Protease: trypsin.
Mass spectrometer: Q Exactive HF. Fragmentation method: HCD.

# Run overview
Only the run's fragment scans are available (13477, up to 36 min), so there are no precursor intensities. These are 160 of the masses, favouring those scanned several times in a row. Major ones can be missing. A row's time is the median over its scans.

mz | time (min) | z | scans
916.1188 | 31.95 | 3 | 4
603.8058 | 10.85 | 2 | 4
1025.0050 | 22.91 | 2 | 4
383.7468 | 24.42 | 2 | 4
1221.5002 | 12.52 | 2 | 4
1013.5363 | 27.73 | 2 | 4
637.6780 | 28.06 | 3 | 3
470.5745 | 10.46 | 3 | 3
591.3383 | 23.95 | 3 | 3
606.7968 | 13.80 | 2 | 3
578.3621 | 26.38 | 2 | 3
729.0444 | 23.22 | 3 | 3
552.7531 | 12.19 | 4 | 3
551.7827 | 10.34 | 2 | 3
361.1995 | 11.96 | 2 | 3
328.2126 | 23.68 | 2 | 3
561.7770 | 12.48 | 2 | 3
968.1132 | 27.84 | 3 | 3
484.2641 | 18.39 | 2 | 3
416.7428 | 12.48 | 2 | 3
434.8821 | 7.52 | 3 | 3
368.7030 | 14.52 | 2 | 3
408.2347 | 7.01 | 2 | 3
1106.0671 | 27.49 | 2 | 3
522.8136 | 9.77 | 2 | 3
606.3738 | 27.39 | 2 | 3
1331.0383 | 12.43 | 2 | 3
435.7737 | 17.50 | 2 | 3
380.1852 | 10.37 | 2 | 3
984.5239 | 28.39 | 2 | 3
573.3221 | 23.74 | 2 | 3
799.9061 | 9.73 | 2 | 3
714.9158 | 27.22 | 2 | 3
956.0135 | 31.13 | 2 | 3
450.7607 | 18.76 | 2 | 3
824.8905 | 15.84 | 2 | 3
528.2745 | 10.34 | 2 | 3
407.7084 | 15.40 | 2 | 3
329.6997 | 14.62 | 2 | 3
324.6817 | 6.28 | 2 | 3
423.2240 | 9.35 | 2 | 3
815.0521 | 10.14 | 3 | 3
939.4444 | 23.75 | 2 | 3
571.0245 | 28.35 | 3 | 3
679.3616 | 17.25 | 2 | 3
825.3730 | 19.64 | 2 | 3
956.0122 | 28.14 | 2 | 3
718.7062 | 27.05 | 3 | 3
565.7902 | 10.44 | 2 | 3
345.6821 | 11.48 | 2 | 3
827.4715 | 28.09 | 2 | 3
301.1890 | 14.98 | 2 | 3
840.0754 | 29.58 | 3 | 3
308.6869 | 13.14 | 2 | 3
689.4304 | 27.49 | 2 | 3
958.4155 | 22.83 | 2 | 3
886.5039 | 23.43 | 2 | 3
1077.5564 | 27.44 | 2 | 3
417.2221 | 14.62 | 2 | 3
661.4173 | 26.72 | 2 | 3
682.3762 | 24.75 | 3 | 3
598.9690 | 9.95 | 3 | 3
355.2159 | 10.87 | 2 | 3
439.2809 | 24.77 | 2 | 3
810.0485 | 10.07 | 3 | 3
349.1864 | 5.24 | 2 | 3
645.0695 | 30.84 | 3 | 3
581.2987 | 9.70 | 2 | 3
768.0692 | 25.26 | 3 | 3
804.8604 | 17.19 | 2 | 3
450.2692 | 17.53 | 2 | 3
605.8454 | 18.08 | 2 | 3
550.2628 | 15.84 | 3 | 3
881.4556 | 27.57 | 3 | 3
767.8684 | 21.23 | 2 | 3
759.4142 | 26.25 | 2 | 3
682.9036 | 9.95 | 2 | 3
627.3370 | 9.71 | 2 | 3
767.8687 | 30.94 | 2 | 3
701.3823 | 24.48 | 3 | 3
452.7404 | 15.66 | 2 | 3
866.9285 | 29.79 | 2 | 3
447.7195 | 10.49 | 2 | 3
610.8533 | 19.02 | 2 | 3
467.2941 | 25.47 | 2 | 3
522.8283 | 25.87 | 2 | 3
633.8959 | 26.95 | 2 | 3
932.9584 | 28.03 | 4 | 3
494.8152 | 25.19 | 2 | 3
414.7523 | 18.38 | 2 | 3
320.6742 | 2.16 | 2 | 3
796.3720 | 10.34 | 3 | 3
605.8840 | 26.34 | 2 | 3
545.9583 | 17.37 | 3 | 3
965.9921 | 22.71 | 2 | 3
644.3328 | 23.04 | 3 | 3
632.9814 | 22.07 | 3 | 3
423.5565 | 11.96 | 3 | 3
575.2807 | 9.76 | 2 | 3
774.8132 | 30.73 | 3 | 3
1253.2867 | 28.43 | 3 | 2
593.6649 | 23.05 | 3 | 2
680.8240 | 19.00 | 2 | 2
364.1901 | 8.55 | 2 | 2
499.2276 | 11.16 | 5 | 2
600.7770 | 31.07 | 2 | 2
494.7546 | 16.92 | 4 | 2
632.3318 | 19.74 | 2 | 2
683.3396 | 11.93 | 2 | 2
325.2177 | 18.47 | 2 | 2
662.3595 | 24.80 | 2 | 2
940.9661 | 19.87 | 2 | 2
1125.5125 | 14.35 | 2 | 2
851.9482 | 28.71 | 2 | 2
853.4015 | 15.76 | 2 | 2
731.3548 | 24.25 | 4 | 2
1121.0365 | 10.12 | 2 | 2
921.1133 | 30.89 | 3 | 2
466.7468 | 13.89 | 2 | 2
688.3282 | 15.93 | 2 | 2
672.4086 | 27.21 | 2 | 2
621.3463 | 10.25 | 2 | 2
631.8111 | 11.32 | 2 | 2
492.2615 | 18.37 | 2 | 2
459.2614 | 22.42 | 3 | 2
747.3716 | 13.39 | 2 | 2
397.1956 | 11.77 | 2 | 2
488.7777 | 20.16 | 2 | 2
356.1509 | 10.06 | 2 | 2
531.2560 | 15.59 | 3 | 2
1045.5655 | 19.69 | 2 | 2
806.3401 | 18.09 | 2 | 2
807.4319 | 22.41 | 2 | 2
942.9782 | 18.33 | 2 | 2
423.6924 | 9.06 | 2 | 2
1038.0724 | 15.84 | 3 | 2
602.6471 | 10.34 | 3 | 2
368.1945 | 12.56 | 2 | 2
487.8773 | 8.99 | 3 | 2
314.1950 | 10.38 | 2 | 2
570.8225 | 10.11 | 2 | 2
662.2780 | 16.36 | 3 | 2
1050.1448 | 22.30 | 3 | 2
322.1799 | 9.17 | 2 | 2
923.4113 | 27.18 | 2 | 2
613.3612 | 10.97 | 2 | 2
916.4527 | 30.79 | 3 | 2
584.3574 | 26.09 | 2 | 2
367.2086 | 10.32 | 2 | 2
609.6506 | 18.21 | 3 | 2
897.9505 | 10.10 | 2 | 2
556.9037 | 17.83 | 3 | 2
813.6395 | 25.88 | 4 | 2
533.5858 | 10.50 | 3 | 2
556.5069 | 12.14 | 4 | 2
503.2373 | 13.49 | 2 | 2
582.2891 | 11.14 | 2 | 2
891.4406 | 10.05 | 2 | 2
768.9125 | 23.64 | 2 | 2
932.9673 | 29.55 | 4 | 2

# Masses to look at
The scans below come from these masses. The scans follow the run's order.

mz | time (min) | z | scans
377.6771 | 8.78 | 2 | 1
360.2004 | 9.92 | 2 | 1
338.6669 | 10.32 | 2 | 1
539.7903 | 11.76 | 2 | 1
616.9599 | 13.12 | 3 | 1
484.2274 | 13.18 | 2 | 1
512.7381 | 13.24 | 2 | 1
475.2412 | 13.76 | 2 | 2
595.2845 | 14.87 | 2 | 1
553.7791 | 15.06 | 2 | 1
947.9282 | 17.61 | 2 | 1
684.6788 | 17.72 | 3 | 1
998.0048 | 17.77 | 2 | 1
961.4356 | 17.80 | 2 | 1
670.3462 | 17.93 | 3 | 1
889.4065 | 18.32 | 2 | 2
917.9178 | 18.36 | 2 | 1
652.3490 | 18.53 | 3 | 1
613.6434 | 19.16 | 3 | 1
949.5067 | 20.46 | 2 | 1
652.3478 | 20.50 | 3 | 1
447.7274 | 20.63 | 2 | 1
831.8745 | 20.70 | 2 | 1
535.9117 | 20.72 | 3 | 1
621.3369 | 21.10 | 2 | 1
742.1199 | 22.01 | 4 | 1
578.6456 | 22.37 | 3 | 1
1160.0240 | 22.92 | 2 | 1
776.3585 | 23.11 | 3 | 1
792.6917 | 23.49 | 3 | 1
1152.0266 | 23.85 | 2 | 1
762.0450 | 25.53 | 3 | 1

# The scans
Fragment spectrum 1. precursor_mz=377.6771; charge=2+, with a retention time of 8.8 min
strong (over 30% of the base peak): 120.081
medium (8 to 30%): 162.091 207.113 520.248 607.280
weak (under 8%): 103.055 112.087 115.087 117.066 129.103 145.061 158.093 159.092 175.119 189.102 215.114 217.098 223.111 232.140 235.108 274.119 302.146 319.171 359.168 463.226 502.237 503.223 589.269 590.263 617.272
Best match: FSGSGSGR [99%]
Annotation: immonium R-NH3 (112.087) | SG-CO internal (117.066) | immonium F (120.081) | SG internal (145.061) | y1-NH3 (158.093) | y1 (175.119) | a2 (207.113) | y2-NH3 (215.114) | b2-H2O (217.098) | y5-H2O++ (223.111) | y2 (232.140) | b2 (235.108) | b3-H2O (274.119) | y3-NH3 (302.146) | y3 (319.171) | y4-NH3 (359.168) | y5 (463.226) | y6-H2O (502.237) | y6-NH3 (503.223) | y6 (520.248) | y7-H2O (589.269) | y7 (607.280)

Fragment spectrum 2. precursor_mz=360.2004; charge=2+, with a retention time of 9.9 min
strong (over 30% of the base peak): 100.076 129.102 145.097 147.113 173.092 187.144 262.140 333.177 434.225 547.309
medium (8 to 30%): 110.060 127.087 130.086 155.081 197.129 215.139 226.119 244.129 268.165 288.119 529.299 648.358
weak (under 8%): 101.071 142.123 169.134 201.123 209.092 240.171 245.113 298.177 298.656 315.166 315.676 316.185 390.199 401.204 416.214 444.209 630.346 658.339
Best match: ATLTADK [80%]; ATITADK [15%]
I/L variants: identical fragment masses.
Annotation for the leading candidate: y1-H2O (129.102) | y1-NH3 (130.086) | a2 (145.097) | y1 (147.113) | b2-H2O (155.081) | b2 (173.092) | TL-CO internal (187.144) | TL-H2O internal (197.129) | TL internal (215.139) | y2-H2O (244.129) | y2-NH3 (245.113) | y2 (262.140) | b3-H2O (268.165) | TAD internal (288.119) | TLT-H2O internal (298.177) | y3-H2O (315.166) | y6-H2O++ (315.676) | TLT internal (316.185) | y3 (333.177) | LTAD internal (401.204) | y4-H2O (416.214) | y4 (434.225) | y5-H2O (529.299) | y5 (547.309) | y6-H2O (630.346) | y6 (648.358)

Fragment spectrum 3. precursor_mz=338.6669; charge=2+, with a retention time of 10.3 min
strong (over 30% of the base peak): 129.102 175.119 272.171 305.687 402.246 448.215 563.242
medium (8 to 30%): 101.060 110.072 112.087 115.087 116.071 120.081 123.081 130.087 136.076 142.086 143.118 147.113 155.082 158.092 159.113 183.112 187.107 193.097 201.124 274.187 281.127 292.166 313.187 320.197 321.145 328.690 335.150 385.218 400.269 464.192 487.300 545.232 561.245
Best match: no reliable match

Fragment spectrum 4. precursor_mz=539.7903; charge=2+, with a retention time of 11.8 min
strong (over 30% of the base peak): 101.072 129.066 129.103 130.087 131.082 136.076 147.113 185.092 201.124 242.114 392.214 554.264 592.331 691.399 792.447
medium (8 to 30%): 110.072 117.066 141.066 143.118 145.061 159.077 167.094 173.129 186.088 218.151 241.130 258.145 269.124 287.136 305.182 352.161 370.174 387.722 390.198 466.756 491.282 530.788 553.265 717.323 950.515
Best match: GAGTTVTVSSAK [99%]
Annotation: a2 (101.072) | b2 (129.066) | y1-H2O (129.103) | y1-NH3 (130.087) | GT-CO internal (131.082) | GT-H2O internal (141.066) | y1 (147.113) | GT internal (159.077) | b3 (186.088) | y2-NH3 (201.124) | y2 (218.151) | b4-H2O (269.124) | b4 (287.136) | y3 (305.182) | b5-H2O (370.174) | y8-H2O++ (387.722) | y4 (392.214) | y10-H2O++ (466.756) | y5 (491.282) | precursor-H2O++ (530.788) | y6 (592.331) | y7 (691.399) | y8 (792.447) | y10 (950.515)

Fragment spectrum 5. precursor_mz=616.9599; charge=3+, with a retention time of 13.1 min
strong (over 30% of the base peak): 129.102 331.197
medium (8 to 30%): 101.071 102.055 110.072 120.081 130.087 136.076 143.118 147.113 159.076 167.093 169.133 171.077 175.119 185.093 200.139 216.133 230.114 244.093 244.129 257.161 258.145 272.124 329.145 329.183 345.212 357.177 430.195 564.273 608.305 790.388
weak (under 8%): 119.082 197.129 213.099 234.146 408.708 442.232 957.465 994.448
Best match: (+57.02)-VDGTPVTQGM(+15.99)ETTQPSK [70%]; VD(+57.02)GTPVTQGM(+15.99)ETTQPSK [5%]
Localization is not certain.
Annotation for the leading candidate: immonium Q (101.071) | immonium E (102.055) | a1 (129.102) | y1-NH3 (130.087) | y1 (147.113) | GT internal (159.076) | PV-CO internal (169.133) | PS internal (185.093) | PV internal (197.129) | y2-H2O (216.133) | TQ internal (230.114) | y2 (234.146) | a2 (244.129) | b2 (272.124) | b3 (329.145) | VTQ internal (329.183) | y3 (331.197) | b4 (430.195) | y4-NH3 (442.232) | b6-H2O (608.305) | y7 (790.388) | y9 (994.448)

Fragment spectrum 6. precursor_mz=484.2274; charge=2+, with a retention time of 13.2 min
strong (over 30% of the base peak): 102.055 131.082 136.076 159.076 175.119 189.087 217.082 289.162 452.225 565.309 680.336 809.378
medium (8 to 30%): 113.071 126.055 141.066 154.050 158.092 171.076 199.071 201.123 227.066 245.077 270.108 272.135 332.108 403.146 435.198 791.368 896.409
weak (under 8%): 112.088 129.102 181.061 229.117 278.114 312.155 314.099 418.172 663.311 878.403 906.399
Best match: ASEDIYNR [99%]
Annotation: immonium E (102.055) | immonium R-NH3 (112.088) | a2 (131.082) | immonium Y (136.076) | b2-H2O (141.066) | y1-NH3 (158.092) | b2 (159.076) | y1 (175.119) | SE-CO internal (189.087) | SE-H2O internal (199.071) | DI-CO internal (201.123) | SE internal (217.082) | ED-H2O internal (227.066) | DI internal (229.117) | ED internal (245.077) | b3-H2O (270.108) | y2-NH3 (272.135) | YN internal (278.114) | y2 (289.162) | SED-H2O internal (314.099) | SED internal (332.108) | b4 (403.146) | y3-NH3 (435.198) | y3 (452.225) | y4 (565.309) | y5-NH3 (663.311) | y5 (680.336) | y6-H2O (791.368) | y6 (809.378) | y7-H2O (878.403) | y7 (896.409)

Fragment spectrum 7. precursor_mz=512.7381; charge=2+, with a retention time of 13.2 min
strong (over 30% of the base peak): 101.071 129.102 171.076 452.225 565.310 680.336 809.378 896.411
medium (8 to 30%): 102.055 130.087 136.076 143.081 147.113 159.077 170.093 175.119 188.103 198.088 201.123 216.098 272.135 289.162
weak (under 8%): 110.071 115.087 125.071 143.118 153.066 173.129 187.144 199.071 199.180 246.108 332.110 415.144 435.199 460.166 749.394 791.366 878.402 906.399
Compared with scan 6, the neutral mass is about 57.02 Da heavier. The peaks in common include scan 6's y1, y2, y3, y4, y5, y6 and y7. Shifted by that mass: scan 6's b2 to 216.098, b4 to 460.166.
Best match: (+57.02)-ASEDIYNR [85%]
Annotation: a1 (101.071) | immonium E (102.055) | immonium Y (136.076) | y1 (175.119) | a2 (188.103) | b2-H2O (198.088) | b2 (216.098) | y2-NH3 (272.135) | y2 (289.162) | SED internal (332.110) | y3-NH3 (435.199) | y3 (452.225) | b4 (460.166) | y4 (565.310) | y5 (680.336) | y6-H2O (791.366) | y6 (809.378) | y7-H2O (878.402) | y7 (896.411)

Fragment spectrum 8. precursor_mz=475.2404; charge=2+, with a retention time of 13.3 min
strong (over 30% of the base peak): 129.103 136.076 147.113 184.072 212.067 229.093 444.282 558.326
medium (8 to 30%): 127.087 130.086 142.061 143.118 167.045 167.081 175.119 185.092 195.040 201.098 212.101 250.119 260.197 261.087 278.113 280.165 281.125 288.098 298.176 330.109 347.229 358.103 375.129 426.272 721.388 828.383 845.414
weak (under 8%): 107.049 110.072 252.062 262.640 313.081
Best match: NNYNPSLK [99%]
Annotation: y1-H2O (129.103) | y1-NH3 (130.086) | immonium Y (136.076) | y1 (147.113) | PS-H2O internal (167.081) | PS internal (185.092) | a2 (201.098) | b2-NH3 (212.067) | NP internal (212.101) | b2 (229.093) | NY-CO internal (250.119) | y2 (260.197) | NY internal (278.113) | PSL-H2O internal (280.165) | PSL internal (298.176) | y3 (347.229) | b3-NH3 (375.129) | y4-H2O (426.272) | y4 (444.282) | y5 (558.326) | y6 (721.388)

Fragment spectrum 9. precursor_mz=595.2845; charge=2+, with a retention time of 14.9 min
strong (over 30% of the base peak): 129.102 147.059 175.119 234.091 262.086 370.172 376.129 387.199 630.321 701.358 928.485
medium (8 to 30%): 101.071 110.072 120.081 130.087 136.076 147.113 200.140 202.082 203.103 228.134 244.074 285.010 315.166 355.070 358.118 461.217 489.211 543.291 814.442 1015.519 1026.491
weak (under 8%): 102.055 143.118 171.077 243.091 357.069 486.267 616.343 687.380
Best match: (+43.01)-MSNLASGVPDR [85%]
Annotation: a1 (147.059) | y1 (175.119) | NL-CO internal (200.140) | SN internal (202.082) | NL internal (228.134) | a2 (234.091) | b2-H2O (244.074) | b2 (262.086) | SNL internal (315.166) | b3-H2O (358.118) | y3-NH3 (370.172) | b3 (376.129) | y3 (387.199) | a4 (461.217) | y4 (486.267) | b4 (489.211) | y5 (543.291) | y6 (630.321) | y7 (701.358) | y8 (814.442) | y9 (928.485) | y10 (1015.519)

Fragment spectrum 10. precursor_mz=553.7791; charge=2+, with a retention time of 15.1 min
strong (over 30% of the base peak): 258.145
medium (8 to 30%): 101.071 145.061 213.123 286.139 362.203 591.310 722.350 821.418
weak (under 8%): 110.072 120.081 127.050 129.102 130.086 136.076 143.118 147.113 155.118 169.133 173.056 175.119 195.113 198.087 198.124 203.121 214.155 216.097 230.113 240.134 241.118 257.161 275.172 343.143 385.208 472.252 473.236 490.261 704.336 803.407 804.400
Best match: (+57.02)-DIVMTQSQK [75%]; D(+57.02)IVMTQSQK [10%]
Localization is not certain.
Annotation for the leading candidate: immonium Q (101.071) | y1-H2O (129.102) | y1-NH3 (130.086) | a1 (145.061) | y1 (147.113) | b1 (173.056) | QS-H2O internal (198.087) | QS internal (216.097) | TQ internal (230.113) | y2-H2O (257.161) | a2 (258.145) | y2 (275.172) | b2 (286.139) | y3 (362.203) | b3 (385.208) | y4-H2O (472.252) | y4-NH3 (473.236) | y4 (490.261) | y5 (591.310) | y6-H2O (704.336) | y6 (722.350) | y7-H2O (803.407) | y7 (821.418)

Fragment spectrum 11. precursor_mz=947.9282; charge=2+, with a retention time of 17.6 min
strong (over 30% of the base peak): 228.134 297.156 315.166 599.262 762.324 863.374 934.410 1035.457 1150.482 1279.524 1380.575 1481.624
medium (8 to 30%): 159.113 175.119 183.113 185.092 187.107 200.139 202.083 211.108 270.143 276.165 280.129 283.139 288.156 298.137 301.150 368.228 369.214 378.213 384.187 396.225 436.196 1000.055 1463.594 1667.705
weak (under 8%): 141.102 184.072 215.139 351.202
Best match: LNSVTTEDTATYYC(+57.02)TR [99%]
Annotation: SV-CO internal (159.113) | y1 (175.119) | NS-H2O internal (184.072) | SV internal (187.107) | a2 (200.139) | NS internal (202.083) | b2-NH3 (211.108) | b2 (228.134) | SVT-H2O internal (270.143) | y2 (276.165) | NSV-H2O internal (283.139) | SVT internal (288.156) | b3-H2O (297.156) | b3-NH3 (298.137) | NSV internal (301.150) | b3 (315.166) | b4-H2O (396.225) | y3 (436.196) | y4 (599.262) | y5 (762.324) | y6 (863.374) | y7 (934.410) | y8 (1035.457) | y9 (1150.482) | y10 (1279.524) | y11 (1380.575) | y12-H2O (1463.594) | y12 (1481.624) | y14 (1667.705)

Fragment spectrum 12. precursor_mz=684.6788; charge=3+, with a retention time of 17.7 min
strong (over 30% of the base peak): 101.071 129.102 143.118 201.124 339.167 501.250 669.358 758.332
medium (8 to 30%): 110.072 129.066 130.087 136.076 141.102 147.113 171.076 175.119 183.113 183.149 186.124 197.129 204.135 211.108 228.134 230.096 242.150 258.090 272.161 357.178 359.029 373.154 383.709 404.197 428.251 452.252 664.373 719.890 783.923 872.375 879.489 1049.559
Best match: (+57.02)-KLEPSGPISTINPC(+57.02)PPC(+57.02)K [35%]; KLE(+57.02)PSGPISTINPC(+57.02)PPC(+57.02)K [25%]; K(+57.02)LEPSGPISTINPC(+57.02)PPC(+57.02)K [10%]
Localization is not certain.
Annotation for the leading candidate: y1-H2O (129.102) | y1-NH3 (130.087) | b2-H2O++ (141.102) | y1 (147.113) | b1 (186.124) | PSGP internal (339.167) | b7++ (383.709) | y3 (404.197) | b3 (428.251) | PSGPI internal (452.252) | y4 (501.250) | b6 (669.358) | y6 (758.332) | y7 (872.375) | b8 (879.489) | b10-H2O (1049.559)

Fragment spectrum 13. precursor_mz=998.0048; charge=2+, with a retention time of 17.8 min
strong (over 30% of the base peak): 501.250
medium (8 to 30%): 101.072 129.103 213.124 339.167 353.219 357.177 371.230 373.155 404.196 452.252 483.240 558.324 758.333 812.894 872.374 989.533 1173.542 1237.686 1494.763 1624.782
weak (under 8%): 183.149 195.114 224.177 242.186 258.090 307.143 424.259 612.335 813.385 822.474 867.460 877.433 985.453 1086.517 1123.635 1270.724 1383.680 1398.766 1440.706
Best match: KLEPSGPISTINPC(+57.02)PPC(+57.02)K [99%]
Annotation: y1-H2O (129.103) | PP internal (195.114) | b2-H2O (224.177) | b2 (242.186) | PC(+57.02) internal (258.090) | y2 (307.143) | PSGP internal (339.167) | b3-H2O (353.219) | b3 (371.230) | y3 (404.196) | PSGPI internal (452.252) | y4-H2O (483.240) | y4 (501.250) | b6 (612.335) | y6 (758.333) | y15++ (812.894) | b8 (822.474) | y7 (872.374) | y8 (985.453) | y9 (1086.517) | b11 (1123.635) | y10 (1173.542) | b12 (1237.686) | y12 (1383.680) | y13 (1440.706) | b14 (1494.763) | y15 (1624.782)

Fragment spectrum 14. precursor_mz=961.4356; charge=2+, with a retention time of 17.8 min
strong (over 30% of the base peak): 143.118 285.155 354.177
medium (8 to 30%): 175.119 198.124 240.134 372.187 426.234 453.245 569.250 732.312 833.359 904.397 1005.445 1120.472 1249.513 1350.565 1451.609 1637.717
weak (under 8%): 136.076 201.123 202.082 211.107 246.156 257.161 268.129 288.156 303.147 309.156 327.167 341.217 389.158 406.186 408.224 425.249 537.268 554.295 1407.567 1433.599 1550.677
Best match: (+57.02)-LNSVTTEDTATYYC(+57.02)AR [65%]
Annotation: immonium Y (136.076) | a1 (143.118) | y1 (175.119) | VT internal (201.123) | NS internal (202.082) | y2 (246.156) | a2 (257.161) | b2-NH3 (268.129) | b2 (285.155) | SVT internal (288.156) | b3-H2O (354.177) | b3 (372.187) | y3-NH3 (389.158) | y3 (406.186) | b4-H2O (453.245) | b5-H2O (554.295) | y4 (569.250) | y5 (732.312) | y6 (833.359) | y7 (904.397) | y8 (1005.445) | y9 (1120.472) | y10 (1249.513) | y11 (1350.565) | y12-H2O (1433.599) | y12 (1451.609) | y13 (1550.677) | y14 (1637.717)

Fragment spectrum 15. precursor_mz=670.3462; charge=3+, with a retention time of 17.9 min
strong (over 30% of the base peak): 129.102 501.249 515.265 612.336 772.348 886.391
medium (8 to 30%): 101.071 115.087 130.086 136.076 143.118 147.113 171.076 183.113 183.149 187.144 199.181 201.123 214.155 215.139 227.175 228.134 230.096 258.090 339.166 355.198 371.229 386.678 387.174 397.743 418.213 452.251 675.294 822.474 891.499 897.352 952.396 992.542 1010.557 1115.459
Relative to scan 13, the neutral mass is about 14.02 Da heavier. Recurring here: that scan's b3, b6 and b8. Shifted by that mass: that scan's y3 to 418.213, y4 to 515.265, y6 to 772.348, y7 to 886.391.
Best match: KLEPSGPISTINPC(+57.02)PPC(+71.04)K [75%]
Annotation: y1-H2O (129.102) | y1-NH3 (130.086) | y1 (147.113) | IS-H2O internal (183.113) | TI-CO internal (187.144) | IS internal (201.123) | TI internal (215.139) | IN internal (228.134) | PC(+57.02)-CO internal (230.096) | PC(+57.02) internal (258.090) | PSGP internal (339.166) | b7++ (355.198) | b3 (371.229) | y6++ (386.678) | y3 (418.213) | PSGPI internal (452.251) | y4 (515.265) | b6 (612.336) | y5 (675.294) | y6 (772.348) | b8 (822.474) | y7 (886.391) | b9-H2O (891.499) | b10-H2O (992.542) | b10 (1010.557)

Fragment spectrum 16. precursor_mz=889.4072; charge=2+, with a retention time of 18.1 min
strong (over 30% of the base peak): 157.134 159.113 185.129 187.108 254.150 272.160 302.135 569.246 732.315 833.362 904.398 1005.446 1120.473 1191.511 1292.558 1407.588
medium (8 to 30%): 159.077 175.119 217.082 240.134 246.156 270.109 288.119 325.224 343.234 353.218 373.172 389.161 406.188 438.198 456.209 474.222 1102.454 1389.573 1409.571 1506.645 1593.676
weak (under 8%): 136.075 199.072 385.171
Best match: IASVDTADTATYYC(+57.02)AR [99%]
Annotation: immonium Y (136.075) | a2 (157.134) | AS internal (159.077) | SV-CO internal (159.113) | y1 (175.119) | b2 (185.129) | SV internal (187.108) | DT-H2O internal (199.072) | DT internal (217.082) | y2 (246.156) | b3-H2O (254.150) | DTA-H2O internal (270.109) | b3 (272.160) | DTA internal (288.119) | SVD internal (302.135) | b4-H2O (353.218) | ASVD internal (373.172) | y3-NH3 (389.161) | y3 (406.188) | y4 (569.246) | y5 (732.315) | y6 (833.362) | y7 (904.398) | y8 (1005.446) | y9-H2O (1102.454) | y9 (1120.473) | y10 (1191.511) | y11 (1292.558) | y12-H2O (1389.573) | y12 (1407.588) | y13 (1506.645) | y14 (1593.676)

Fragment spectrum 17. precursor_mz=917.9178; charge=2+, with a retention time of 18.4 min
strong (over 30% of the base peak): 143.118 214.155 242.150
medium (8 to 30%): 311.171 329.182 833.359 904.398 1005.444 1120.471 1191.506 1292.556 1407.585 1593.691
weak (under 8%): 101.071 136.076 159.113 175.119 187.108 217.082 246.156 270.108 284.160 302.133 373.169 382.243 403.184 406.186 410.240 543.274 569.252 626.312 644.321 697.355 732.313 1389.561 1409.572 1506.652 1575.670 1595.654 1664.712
Against scan 16, this peptide measures about 57.02 Da heavier. Shared peaks include that scan's y7, y8, y9, y10, y11, y12, y13 and y14. Moved by the same mass: scan 16's b2 to 242.150, b3 to 329.182.
Best match: (+57.02)-IASVDTADTATYYC(+57.02)AR [75%]
Annotation: immonium Y (136.076) | a1 (143.118) | SV-CO internal (159.113) | y1 (175.119) | SV internal (187.108) | a2 (214.155) | DT internal (217.082) | b2 (242.150) | y2 (246.156) | SVD internal (302.133) | b3-H2O (311.171) | b3 (329.182) | ASVD internal (373.169) | SVDT internal (403.184) | y3 (406.186) | b4-H2O (410.240) | b5 (543.274) | y4 (569.252) | b6-H2O (626.312) | b6 (644.321) | b7-H2O (697.355) | y5 (732.313) | y6 (833.359) | y7 (904.398) | y8 (1005.444) | y9 (1120.471) | y10 (1191.506) | y11 (1292.556) | y12-H2O (1389.561) | y12 (1407.585) | y13 (1506.652) | y14-H2O (1575.670) | y14 (1593.691) | y15 (1664.712)

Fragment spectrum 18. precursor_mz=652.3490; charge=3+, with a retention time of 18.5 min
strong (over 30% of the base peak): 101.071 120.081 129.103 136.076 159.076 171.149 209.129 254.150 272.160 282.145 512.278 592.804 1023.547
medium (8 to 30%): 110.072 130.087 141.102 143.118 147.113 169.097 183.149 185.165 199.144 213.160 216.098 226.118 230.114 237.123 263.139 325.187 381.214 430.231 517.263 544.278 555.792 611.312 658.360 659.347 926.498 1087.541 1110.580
Best match: APQVYVLPPPAE(+57.02)EMTKK [10%]; APQVYVLPPPAEE(+57.02)MTKK [10%]; APQVYVLPPPAEEM(+57.02)TKK [10%]; APQVYVLPPPAEEMTK(+57.02)K [5%]
Localization is not certain.
Annotation for the leading candidate: immonium Q (101.071) | y1-H2O (129.103) | y1-NH3 (130.087) | immonium Y (136.076) | a2 (141.102) | y1 (147.113) | b2 (169.097) | y4++ (254.150) | PQV internal (325.187) | y9++ (544.278) | y10++ (592.804) | b6 (658.360) | y9 (1087.541)

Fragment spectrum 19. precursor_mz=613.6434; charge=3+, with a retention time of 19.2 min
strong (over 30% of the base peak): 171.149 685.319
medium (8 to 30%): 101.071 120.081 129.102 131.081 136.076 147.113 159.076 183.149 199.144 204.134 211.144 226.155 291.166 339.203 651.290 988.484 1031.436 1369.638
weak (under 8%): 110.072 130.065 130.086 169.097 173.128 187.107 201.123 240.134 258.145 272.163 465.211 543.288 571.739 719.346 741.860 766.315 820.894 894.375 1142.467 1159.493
Best match: LSDYFPKPYANPEAAR [50%]; VVVGDQDGVVTC(+57.02)FGMKK [15%]
The evidence is split between these peptides.
Annotation for the leading candidate: immonium F (120.081) | immonium Y (136.076) | a2 (173.128) | b2 (201.123) | y5 (543.288) | y9 (988.484)

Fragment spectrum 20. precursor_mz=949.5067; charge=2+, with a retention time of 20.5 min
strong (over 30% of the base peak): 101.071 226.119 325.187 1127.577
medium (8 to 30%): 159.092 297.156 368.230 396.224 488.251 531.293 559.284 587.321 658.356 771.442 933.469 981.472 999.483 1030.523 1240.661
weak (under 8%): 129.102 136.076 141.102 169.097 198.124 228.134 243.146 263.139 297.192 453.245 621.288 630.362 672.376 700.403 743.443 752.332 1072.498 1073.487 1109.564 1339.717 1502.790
Best match: APQVYVLPPPAEEMTKK [99%]
Annotation: immonium Q (101.071) | y1-H2O (129.102) | immonium Y (136.076) | a2 (141.102) | b2 (169.097) | PQ-CO internal (198.124) | PQ internal (226.119) | QV internal (228.134) | VY internal (263.139) | b3 (297.156) | PQV internal (325.187) | a4 (368.230) | b4 (396.224) | PQVY internal (488.251) | a5 (531.293) | b5 (559.284) | PQVYV internal (587.321) | PPPAEE internal (621.288) | a6 (630.362) | b6 (658.356) | PQVYVL internal (700.403) | a7 (743.443) | b7 (771.442) | y8 (933.469) | y9 (1030.523) | y10-H2O (1109.564) | y10 (1127.577) | y11 (1240.661) | y12 (1339.717) | y13 (1502.790)

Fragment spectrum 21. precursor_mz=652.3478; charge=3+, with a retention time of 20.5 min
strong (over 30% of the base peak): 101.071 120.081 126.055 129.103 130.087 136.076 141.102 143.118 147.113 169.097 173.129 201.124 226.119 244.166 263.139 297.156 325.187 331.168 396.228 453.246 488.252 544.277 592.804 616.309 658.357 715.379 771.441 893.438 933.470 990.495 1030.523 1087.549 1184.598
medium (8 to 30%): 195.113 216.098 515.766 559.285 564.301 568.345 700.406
Best match: APQVYVLPPPAE(+57.02)EMTKK [20%]; APQVYVLPPPAEE(+57.02)MTKK [20%]; APQVYVLPPPAEEM(+57.02)TKK [15%]; APQVYVLPPPAEEMTK(+57.02)K [15%]
Localization is not certain.
Annotation for the leading candidate: immonium Q (101.071) | y1-H2O (129.103) | y1-NH3 (130.087) | immonium Y (136.076) | a2 (141.102) | y1 (147.113) | b2 (169.097) | PP internal (195.113) | PQ internal (226.119) | VY internal (263.139) | b3 (297.156) | PQV internal (325.187) | b4 (396.228) | PQVY internal (488.252) | y9++ (544.277) | b5 (559.285) | y10++ (592.804) | b6 (658.357) | PQVYVL internal (700.406) | b7 (771.441) | y7 (893.438) | y8 (990.495) | y9 (1087.549) | y10 (1184.598)

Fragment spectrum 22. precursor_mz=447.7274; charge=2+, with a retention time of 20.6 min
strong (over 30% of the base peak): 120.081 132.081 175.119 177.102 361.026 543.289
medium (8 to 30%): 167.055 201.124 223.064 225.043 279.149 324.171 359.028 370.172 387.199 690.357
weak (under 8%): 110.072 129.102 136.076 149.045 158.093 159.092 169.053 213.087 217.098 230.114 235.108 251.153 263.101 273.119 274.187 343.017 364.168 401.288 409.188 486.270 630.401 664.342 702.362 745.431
Best match: (+57.02)-FFGVPDR [90%]
Annotation: immonium F (120.081) | y1-NH3 (158.093) | y1 (175.119) | a1 (177.102) | PD internal (213.087) | y2-NH3 (273.119) | a2 (324.171) | y3-NH3 (370.172) | y3 (387.199) | b3 (409.188) | y4 (486.270) | y5 (543.289) | y6 (690.357)

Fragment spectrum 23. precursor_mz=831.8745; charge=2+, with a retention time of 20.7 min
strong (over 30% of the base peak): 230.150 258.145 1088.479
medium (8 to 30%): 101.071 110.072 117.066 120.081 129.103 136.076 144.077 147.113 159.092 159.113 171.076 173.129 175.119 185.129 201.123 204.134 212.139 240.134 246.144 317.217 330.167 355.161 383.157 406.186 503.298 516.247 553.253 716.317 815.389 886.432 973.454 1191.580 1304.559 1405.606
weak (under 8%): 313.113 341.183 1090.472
Best match: (+57.02)-SLTSEDSAVYFC(+57.02)AR [70%]
Annotation: a1 (117.066) | immonium F (120.081) | immonium Y (136.076) | y1 (175.119) | a2 (230.150) | b2-H2O (240.134) | b2 (258.145) | b3-H2O (341.183) | y3 (406.186) | y4 (553.253) | y5 (716.317) | y6 (815.389) | y7 (886.432) | y8 (973.454) | y9 (1088.479) | y11 (1304.559) | y12 (1405.606)

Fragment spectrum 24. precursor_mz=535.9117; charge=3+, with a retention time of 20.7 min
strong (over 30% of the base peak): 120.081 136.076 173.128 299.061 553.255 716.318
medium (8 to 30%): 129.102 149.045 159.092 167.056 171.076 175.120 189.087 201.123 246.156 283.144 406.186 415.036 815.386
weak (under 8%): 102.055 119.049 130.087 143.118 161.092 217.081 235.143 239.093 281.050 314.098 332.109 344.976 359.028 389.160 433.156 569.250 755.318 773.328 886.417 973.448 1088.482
Best match: SLTSEDSAVYFC(+57.02)AR [99%]
Annotation: immonium E (102.055) | immonium F (120.081) | immonium Y (136.076) | TS-CO internal (161.092) | TS-H2O internal (171.076) | a2 (173.128) | y1 (175.120) | TS internal (189.087) | b2 (201.123) | SE internal (217.081) | y2 (246.156) | SED-H2O internal (314.098) | SED internal (332.109) | y3-NH3 (389.160) | y3 (406.186) | TSED internal (433.156) | y4 (553.255) | y5 (716.318) | b8-H2O (773.328) | y6 (815.386) | y7 (886.417) | y8 (973.448) | y9 (1088.482)

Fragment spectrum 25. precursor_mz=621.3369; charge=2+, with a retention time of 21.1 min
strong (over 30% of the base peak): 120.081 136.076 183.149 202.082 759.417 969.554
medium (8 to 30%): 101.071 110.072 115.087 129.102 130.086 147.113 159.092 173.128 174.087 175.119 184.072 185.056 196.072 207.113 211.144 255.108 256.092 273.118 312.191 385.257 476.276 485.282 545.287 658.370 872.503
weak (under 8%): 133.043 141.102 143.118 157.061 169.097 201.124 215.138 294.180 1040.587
Best match: NSAPLTLC(+57.02)PLR [99%]
Annotation: immonium C(cam) (133.043) | AP-CO internal (141.102) | AP internal (169.097) | a2 (174.087) | y1 (175.119) | PL-CO internal (183.149) | b2-H2O (184.072) | b2-NH3 (185.056) | b2 (202.082) | PL internal (211.144) | LT internal (215.138) | b3-H2O (255.108) | b3-NH3 (256.092) | b3 (273.118) | PLT-H2O internal (294.180) | PLT internal (312.191) | y3 (385.257) | y8-H2O++ (476.276) | y8++ (485.282) | y4 (545.287) | y5 (658.370) | y6 (759.417) | y7 (872.503) | y8 (969.554) | y9 (1040.587)

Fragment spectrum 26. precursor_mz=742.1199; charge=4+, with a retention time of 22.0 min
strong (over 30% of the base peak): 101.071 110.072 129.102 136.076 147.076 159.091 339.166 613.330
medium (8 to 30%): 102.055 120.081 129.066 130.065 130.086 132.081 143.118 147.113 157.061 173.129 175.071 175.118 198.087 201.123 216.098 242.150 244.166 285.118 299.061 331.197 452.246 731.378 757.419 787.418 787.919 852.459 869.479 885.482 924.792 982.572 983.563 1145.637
Best match: SSQSIVHTN(+0.98)GNTYLEWYLQKPGQSPK with an M+2 precursor [75%]; SSQSIVHTNGN(+0.98)TYLEWYLQKPGQSPK with an M+2 precursor [15%]
Annotation for the leading candidate: immonium Q (101.071) | immonium E (102.055) | immonium H (110.072) | y1-H2O (129.102) | y1-NH3 (130.086) | immonium Y (136.076) | a2 (147.076) | y1 (147.113) | b2-H2O (157.061) | immonium W (159.091) | SI-CO internal (173.129) | b2 (175.071) | SQ-H2O internal (198.087) | SI internal (201.123) | SQ internal (216.098) | LQ internal (242.150) | y2 (244.166) | b3-H2O (285.118) | y3 (331.197) | y6 (613.330) | y13++ (787.418) | y13++ isotope (787.919) | y8-NH3 (852.459) | y8 (869.479) | y9 (982.572) | y10 (1145.637)

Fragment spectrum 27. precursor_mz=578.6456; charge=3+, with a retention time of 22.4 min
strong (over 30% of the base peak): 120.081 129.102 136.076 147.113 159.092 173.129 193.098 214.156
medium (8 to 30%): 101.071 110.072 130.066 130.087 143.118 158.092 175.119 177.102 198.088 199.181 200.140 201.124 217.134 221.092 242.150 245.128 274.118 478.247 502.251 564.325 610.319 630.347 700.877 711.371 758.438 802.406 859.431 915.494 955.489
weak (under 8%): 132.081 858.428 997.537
Best match: GYLSWLQQKPDGTIK [90%]
Annotation: immonium Q (101.071) | y1-H2O (129.102) | y1-NH3 (130.087) | immonium Y (136.076) | y1 (147.113) | immonium W (159.092) | a2 (193.098) | y4-NH3++ (201.124) | LQ-CO internal (214.156) | b2 (221.092) | LQ internal (242.150) | SW internal (274.118) | y10++ (564.325) | y6 (630.347) | y12++ (700.877) | y7 (758.438) | y9-NH3 (997.537)

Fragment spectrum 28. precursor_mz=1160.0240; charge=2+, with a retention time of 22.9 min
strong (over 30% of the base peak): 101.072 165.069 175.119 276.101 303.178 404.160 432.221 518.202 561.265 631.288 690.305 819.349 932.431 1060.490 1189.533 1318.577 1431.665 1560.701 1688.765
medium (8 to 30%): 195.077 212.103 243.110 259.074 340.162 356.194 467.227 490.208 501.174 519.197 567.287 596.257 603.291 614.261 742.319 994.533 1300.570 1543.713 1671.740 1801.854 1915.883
Best match: M(+15.99)QQNIQELEEQLEEEEGAR [99%]
Annotation: immonium Q (101.072) | y1 (175.119) | b2-CH4SO (212.103) | QN internal (243.110) | b2-NH3 (259.074) | b2 (276.101) | y3 (303.178) | b3-CH4SO (340.162) | QNI internal (356.194) | b3 (404.160) | y4 (432.221) | a4 (490.208) | b4-NH3 (501.174) | b4 (518.202) | y5 (561.265) | b5-CH4SO (567.287) | a5 (603.291) | b5-NH3 (614.261) | b5 (631.288) | y6 (690.305) | b6-NH3 (742.319) | y7 (819.349) | y8 (932.431) | y9 (1060.490) | y10 (1189.533) | y11-H2O (1300.570) | y11 (1318.577) | y12 (1431.665) | y13 (1560.701) | y14-NH3 (1671.740) | y14 (1688.765) | y15 (1801.854) | y16 (1915.883)

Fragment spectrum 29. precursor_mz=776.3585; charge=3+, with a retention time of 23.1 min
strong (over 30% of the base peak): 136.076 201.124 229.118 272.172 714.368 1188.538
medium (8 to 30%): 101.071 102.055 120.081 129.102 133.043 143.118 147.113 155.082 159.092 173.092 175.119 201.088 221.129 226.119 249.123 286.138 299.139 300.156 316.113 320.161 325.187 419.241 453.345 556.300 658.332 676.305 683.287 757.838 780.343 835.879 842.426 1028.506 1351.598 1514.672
Best match: VEAEDLGVYYCWQGTHFPGR [90%]
Annotation: immonium Q (101.071) | immonium E (102.055) | immonium F (120.081) | immonium Y (136.076) | PG internal (155.082) | immonium W (159.092) | EA-CO internal (173.092) | y1 (175.119) | EA internal (201.088) | a2 (201.124) | b2 (229.118) | DLG internal (286.138) | b3 (300.156) | AED internal (316.113) | GVY internal (320.161) | y11++ (676.305) | y6 (714.368) | y12++ (757.838) | y14++ (835.879) | y10 (1188.538) | y11 (1351.598) | y12 (1514.672)

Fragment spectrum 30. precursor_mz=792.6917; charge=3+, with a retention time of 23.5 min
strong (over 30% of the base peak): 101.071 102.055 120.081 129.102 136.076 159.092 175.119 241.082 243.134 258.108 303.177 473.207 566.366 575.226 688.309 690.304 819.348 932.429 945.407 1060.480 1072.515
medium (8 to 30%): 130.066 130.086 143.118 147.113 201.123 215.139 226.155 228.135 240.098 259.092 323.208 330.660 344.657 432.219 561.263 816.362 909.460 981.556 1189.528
Relative to scan 28, the neutral mass is about 57.02 Da heavier. Recurring here: that scan's y3, y4, y5, y6, y7, y8, y9 and y10. Moved by the same mass: that scan's b4 to 575.226, b5 to 688.309.
Best match: (+57.02)-M(+15.99)QQNIQELEEQLEEEEGAR [60%]
Annotation: immonium Q (101.071) | immonium E (102.055) | y1 (175.119) | EGA-H2O internal (240.098) | EGA internal (258.108) | y3 (303.177) | y4 (432.219) | y5 (561.263) | b4 (575.226) | b5 (688.309) | y6 (690.304) | b6 (816.362) | y7 (819.348) | y8 (932.429) | b7 (945.407) | y9 (1060.480) | y10 (1189.528)

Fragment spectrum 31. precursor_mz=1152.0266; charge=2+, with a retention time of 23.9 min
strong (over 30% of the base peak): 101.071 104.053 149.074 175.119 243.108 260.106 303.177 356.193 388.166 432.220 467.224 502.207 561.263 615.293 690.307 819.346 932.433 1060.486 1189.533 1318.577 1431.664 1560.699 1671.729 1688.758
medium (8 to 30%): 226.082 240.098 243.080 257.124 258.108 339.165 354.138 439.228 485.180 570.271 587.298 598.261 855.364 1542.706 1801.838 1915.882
Against scan 28, the neutral mass is about 15.99 Da lighter. The peaks in common include scan 28's y9, y10, y11, y12, y13, y14, y15 and y16. Moved by the same mass: that scan's b2 to 260.106, b3 to 388.166, b4 to 502.207, b5 to 615.293.
Best match: MQQNIQELEEQLEEEEGAR [99%]
Annotation: immonium Q (101.071) | immonium M (104.053) | y1 (175.119) | QE-H2O internal (240.098) | b2-NH3 (243.080) | QN internal (243.108) | QQ internal (257.124) | QE internal (258.108) | b2 (260.106) | y3 (303.177) | QNI internal (356.193) | b3 (388.166) | y4 (432.220) | b4-NH3 (485.180) | b4 (502.207) | y5 (561.263) | a5 (587.298) | b5-NH3 (598.261) | b5 (615.293) | y6 (690.307) | y7 (819.346) | b7-NH3 (855.364) | y8 (932.433) | y9 (1060.486) | y10 (1189.533) | y11 (1318.577) | y12 (1431.664) | y13-H2O (1542.706) | y13 (1560.699) | y14-NH3 (1671.729) | y14 (1688.758) | y15 (1801.838) | y16 (1915.882)

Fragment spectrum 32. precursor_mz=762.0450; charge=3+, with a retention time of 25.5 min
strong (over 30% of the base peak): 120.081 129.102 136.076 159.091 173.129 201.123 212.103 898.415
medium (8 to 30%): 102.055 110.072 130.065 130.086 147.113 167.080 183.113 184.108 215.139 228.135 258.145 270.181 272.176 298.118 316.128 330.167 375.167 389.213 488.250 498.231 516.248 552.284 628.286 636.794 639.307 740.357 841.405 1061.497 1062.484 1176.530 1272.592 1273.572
Best match: SLEWIGVINPNYGTTSYNQK [99%]
Annotation: immonium E (102.055) | y1-H2O (129.102) | y1-NH3 (130.086) | immonium Y (136.076) | y1 (147.113) | immonium W (159.091) | a2 (173.129) | b2-H2O (183.113) | NP-CO internal (184.108) | b2 (201.123) | NP internal (212.103) | IN internal (228.135) | y2-NH3 (258.145) | IGV internal (270.181) | EW-H2O internal (298.118) | EW internal (316.128) | b3 (330.167) | PNY internal (375.167) | y3 (389.213) | a4 (488.250) | b4-H2O (498.231) | b4 (516.248) | y4 (552.284) | y11-NH3++ (628.286) | y11++ (636.794) | y5 (639.307) | y6 (740.357) | y7 (841.405) | y8 (898.415) | y9 (1061.497) | y11 (1272.592)

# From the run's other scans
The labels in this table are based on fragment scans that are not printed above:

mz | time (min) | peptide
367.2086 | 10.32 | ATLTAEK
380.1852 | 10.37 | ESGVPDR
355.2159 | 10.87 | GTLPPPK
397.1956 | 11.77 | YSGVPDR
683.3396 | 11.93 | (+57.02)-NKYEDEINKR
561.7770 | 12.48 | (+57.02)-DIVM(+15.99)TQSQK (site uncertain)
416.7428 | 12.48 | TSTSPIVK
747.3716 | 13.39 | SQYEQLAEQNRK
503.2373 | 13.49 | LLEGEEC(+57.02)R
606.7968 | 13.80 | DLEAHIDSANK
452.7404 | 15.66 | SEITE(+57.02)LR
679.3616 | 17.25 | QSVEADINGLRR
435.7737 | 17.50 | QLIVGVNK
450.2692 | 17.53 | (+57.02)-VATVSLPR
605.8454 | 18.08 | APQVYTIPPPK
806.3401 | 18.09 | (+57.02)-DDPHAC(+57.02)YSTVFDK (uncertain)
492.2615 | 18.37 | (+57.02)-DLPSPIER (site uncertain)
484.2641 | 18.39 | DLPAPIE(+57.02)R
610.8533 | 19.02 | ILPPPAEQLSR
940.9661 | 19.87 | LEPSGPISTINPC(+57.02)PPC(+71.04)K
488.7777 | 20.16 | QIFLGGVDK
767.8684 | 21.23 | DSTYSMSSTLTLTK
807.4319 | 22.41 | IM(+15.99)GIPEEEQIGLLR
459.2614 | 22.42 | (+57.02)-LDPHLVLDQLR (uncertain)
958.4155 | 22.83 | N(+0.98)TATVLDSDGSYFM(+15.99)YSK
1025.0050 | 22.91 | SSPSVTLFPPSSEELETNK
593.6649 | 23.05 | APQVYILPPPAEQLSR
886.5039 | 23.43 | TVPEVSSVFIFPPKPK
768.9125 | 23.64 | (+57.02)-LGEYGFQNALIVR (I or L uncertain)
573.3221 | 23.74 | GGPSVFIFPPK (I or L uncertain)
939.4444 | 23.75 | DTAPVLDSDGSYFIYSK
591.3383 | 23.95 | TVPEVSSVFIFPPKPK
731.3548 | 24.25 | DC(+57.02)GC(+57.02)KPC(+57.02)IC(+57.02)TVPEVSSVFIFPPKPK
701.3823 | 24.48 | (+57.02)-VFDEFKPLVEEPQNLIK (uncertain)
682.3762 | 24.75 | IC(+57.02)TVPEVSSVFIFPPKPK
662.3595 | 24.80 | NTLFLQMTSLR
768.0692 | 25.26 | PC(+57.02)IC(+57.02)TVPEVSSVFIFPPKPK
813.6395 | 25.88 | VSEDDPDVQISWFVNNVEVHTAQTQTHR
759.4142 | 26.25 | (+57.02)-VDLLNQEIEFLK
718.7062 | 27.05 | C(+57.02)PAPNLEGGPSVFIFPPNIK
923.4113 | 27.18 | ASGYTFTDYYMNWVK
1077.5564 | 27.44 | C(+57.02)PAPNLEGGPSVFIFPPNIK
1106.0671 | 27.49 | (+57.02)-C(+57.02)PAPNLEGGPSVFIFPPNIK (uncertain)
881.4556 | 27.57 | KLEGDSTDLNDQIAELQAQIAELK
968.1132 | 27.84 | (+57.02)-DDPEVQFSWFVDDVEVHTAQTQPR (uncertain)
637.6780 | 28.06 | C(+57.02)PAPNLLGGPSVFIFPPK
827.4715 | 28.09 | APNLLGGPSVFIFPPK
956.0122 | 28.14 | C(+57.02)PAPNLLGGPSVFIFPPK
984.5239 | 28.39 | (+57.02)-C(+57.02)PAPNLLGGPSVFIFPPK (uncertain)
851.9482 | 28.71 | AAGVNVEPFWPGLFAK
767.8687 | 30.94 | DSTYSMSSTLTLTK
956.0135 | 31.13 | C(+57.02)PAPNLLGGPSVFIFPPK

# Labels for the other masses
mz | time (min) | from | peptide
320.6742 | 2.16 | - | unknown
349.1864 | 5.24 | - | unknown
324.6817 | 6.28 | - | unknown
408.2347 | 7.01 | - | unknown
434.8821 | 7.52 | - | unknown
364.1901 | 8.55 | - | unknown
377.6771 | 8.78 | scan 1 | FSGSGSGR
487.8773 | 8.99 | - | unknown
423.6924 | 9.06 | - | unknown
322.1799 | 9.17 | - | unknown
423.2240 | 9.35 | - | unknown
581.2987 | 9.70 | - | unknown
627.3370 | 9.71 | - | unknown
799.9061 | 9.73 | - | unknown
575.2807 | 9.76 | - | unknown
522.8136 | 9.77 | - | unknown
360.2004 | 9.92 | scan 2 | ATLTADK (I or L uncertain)
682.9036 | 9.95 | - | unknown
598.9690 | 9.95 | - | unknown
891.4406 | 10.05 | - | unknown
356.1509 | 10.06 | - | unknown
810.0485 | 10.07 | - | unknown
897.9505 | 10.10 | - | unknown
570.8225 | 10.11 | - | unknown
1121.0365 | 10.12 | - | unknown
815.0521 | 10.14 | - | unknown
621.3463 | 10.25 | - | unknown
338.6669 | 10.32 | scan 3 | unknown
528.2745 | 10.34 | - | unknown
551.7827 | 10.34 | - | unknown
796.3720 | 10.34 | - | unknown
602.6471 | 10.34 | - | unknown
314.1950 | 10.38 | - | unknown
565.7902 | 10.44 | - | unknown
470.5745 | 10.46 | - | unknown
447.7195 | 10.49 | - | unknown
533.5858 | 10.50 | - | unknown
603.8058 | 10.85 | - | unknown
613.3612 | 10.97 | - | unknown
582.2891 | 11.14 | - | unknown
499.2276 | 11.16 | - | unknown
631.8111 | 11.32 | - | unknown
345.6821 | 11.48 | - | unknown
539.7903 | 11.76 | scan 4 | GAGTTVTVSSAK
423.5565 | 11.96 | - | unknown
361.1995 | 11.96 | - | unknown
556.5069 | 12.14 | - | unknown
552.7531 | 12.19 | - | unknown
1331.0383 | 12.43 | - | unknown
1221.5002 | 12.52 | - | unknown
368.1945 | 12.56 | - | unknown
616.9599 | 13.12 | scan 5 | (+57.02)-VDGTPVTQGM(+15.99)ETTQPSK (uncertain)
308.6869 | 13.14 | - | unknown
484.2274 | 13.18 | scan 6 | ASEDIYNR
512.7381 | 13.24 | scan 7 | (+57.02)-ASEDIYNR
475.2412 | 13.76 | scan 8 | NNYNPSLK
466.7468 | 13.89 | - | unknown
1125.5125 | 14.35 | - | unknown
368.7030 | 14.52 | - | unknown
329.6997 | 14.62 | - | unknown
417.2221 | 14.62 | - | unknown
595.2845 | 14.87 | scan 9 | (+43.01)-MSNLASGVPDR
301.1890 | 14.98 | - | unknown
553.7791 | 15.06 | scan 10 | (+57.02)-DIVMTQSQK (site uncertain)
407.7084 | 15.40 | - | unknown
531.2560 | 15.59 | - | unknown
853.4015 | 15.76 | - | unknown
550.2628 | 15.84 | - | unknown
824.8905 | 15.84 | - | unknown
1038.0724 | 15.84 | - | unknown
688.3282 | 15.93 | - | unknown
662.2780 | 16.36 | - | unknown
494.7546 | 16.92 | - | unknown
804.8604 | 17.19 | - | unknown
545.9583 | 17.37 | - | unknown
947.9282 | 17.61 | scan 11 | LNSVTTEDTATYYC(+57.02)TR
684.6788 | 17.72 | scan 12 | (+57.02)-KLEPSGPISTINPC(+57.02)PPC(+57.02)K (only a guess)
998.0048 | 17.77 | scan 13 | KLEPSGPISTINPC(+57.02)PPC(+57.02)K
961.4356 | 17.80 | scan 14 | (+57.02)-LNSVTTEDTATYYC(+57.02)AR (uncertain)
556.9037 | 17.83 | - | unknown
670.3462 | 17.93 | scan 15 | KLEPSGPISTINPC(+57.02)PPC(+71.04)K (uncertain)
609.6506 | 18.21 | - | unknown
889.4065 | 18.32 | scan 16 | IASVDTADTATYYC(+57.02)AR
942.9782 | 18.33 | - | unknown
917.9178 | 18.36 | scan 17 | (+57.02)-IASVDTADTATYYC(+57.02)AR (uncertain)
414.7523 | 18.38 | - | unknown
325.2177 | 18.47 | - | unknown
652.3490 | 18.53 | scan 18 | APQVYVLPPPAE(+57.02)EMTKK (only a guess)
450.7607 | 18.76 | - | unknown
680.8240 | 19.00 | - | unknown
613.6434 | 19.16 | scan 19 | LSDYFPKPYANPEAAR (only a guess)
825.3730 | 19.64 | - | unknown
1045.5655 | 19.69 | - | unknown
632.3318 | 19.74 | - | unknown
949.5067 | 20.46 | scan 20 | APQVYVLPPPAEEMTKK
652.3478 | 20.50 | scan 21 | APQVYVLPPPAE(+57.02)EMTKK (only a guess)
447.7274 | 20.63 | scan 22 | (+57.02)-FFGVPDR
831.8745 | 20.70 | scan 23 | (+57.02)-SLTSEDSAVYFC(+57.02)AR (uncertain)
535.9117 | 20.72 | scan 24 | SLTSEDSAVYFC(+57.02)AR
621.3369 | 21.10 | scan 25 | NSAPLTLC(+57.02)PLR
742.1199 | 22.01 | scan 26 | SSQSIVHTN(+0.98)GNTYLEWYLQKPGQSPK with an M+2 precursor (uncertain)
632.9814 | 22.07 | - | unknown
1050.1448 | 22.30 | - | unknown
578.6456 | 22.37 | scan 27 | GYLSWLQQKPDGTIK
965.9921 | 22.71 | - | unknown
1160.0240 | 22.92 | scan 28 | M(+15.99)QQNIQELEEQLEEEEGAR
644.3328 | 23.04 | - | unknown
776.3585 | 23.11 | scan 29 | VEAEDLGVYYCWQGTHFPGR
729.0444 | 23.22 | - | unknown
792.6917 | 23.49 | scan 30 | (+57.02)-M(+15.99)QQNIQELEEQLEEEEGAR (uncertain)
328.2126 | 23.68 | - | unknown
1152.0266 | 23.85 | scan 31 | MQQNIQELEEQLEEEEGAR
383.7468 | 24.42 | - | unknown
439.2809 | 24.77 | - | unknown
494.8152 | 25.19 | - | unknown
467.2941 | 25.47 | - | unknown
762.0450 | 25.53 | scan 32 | SLEWIGVINPNYGTTSYNQK
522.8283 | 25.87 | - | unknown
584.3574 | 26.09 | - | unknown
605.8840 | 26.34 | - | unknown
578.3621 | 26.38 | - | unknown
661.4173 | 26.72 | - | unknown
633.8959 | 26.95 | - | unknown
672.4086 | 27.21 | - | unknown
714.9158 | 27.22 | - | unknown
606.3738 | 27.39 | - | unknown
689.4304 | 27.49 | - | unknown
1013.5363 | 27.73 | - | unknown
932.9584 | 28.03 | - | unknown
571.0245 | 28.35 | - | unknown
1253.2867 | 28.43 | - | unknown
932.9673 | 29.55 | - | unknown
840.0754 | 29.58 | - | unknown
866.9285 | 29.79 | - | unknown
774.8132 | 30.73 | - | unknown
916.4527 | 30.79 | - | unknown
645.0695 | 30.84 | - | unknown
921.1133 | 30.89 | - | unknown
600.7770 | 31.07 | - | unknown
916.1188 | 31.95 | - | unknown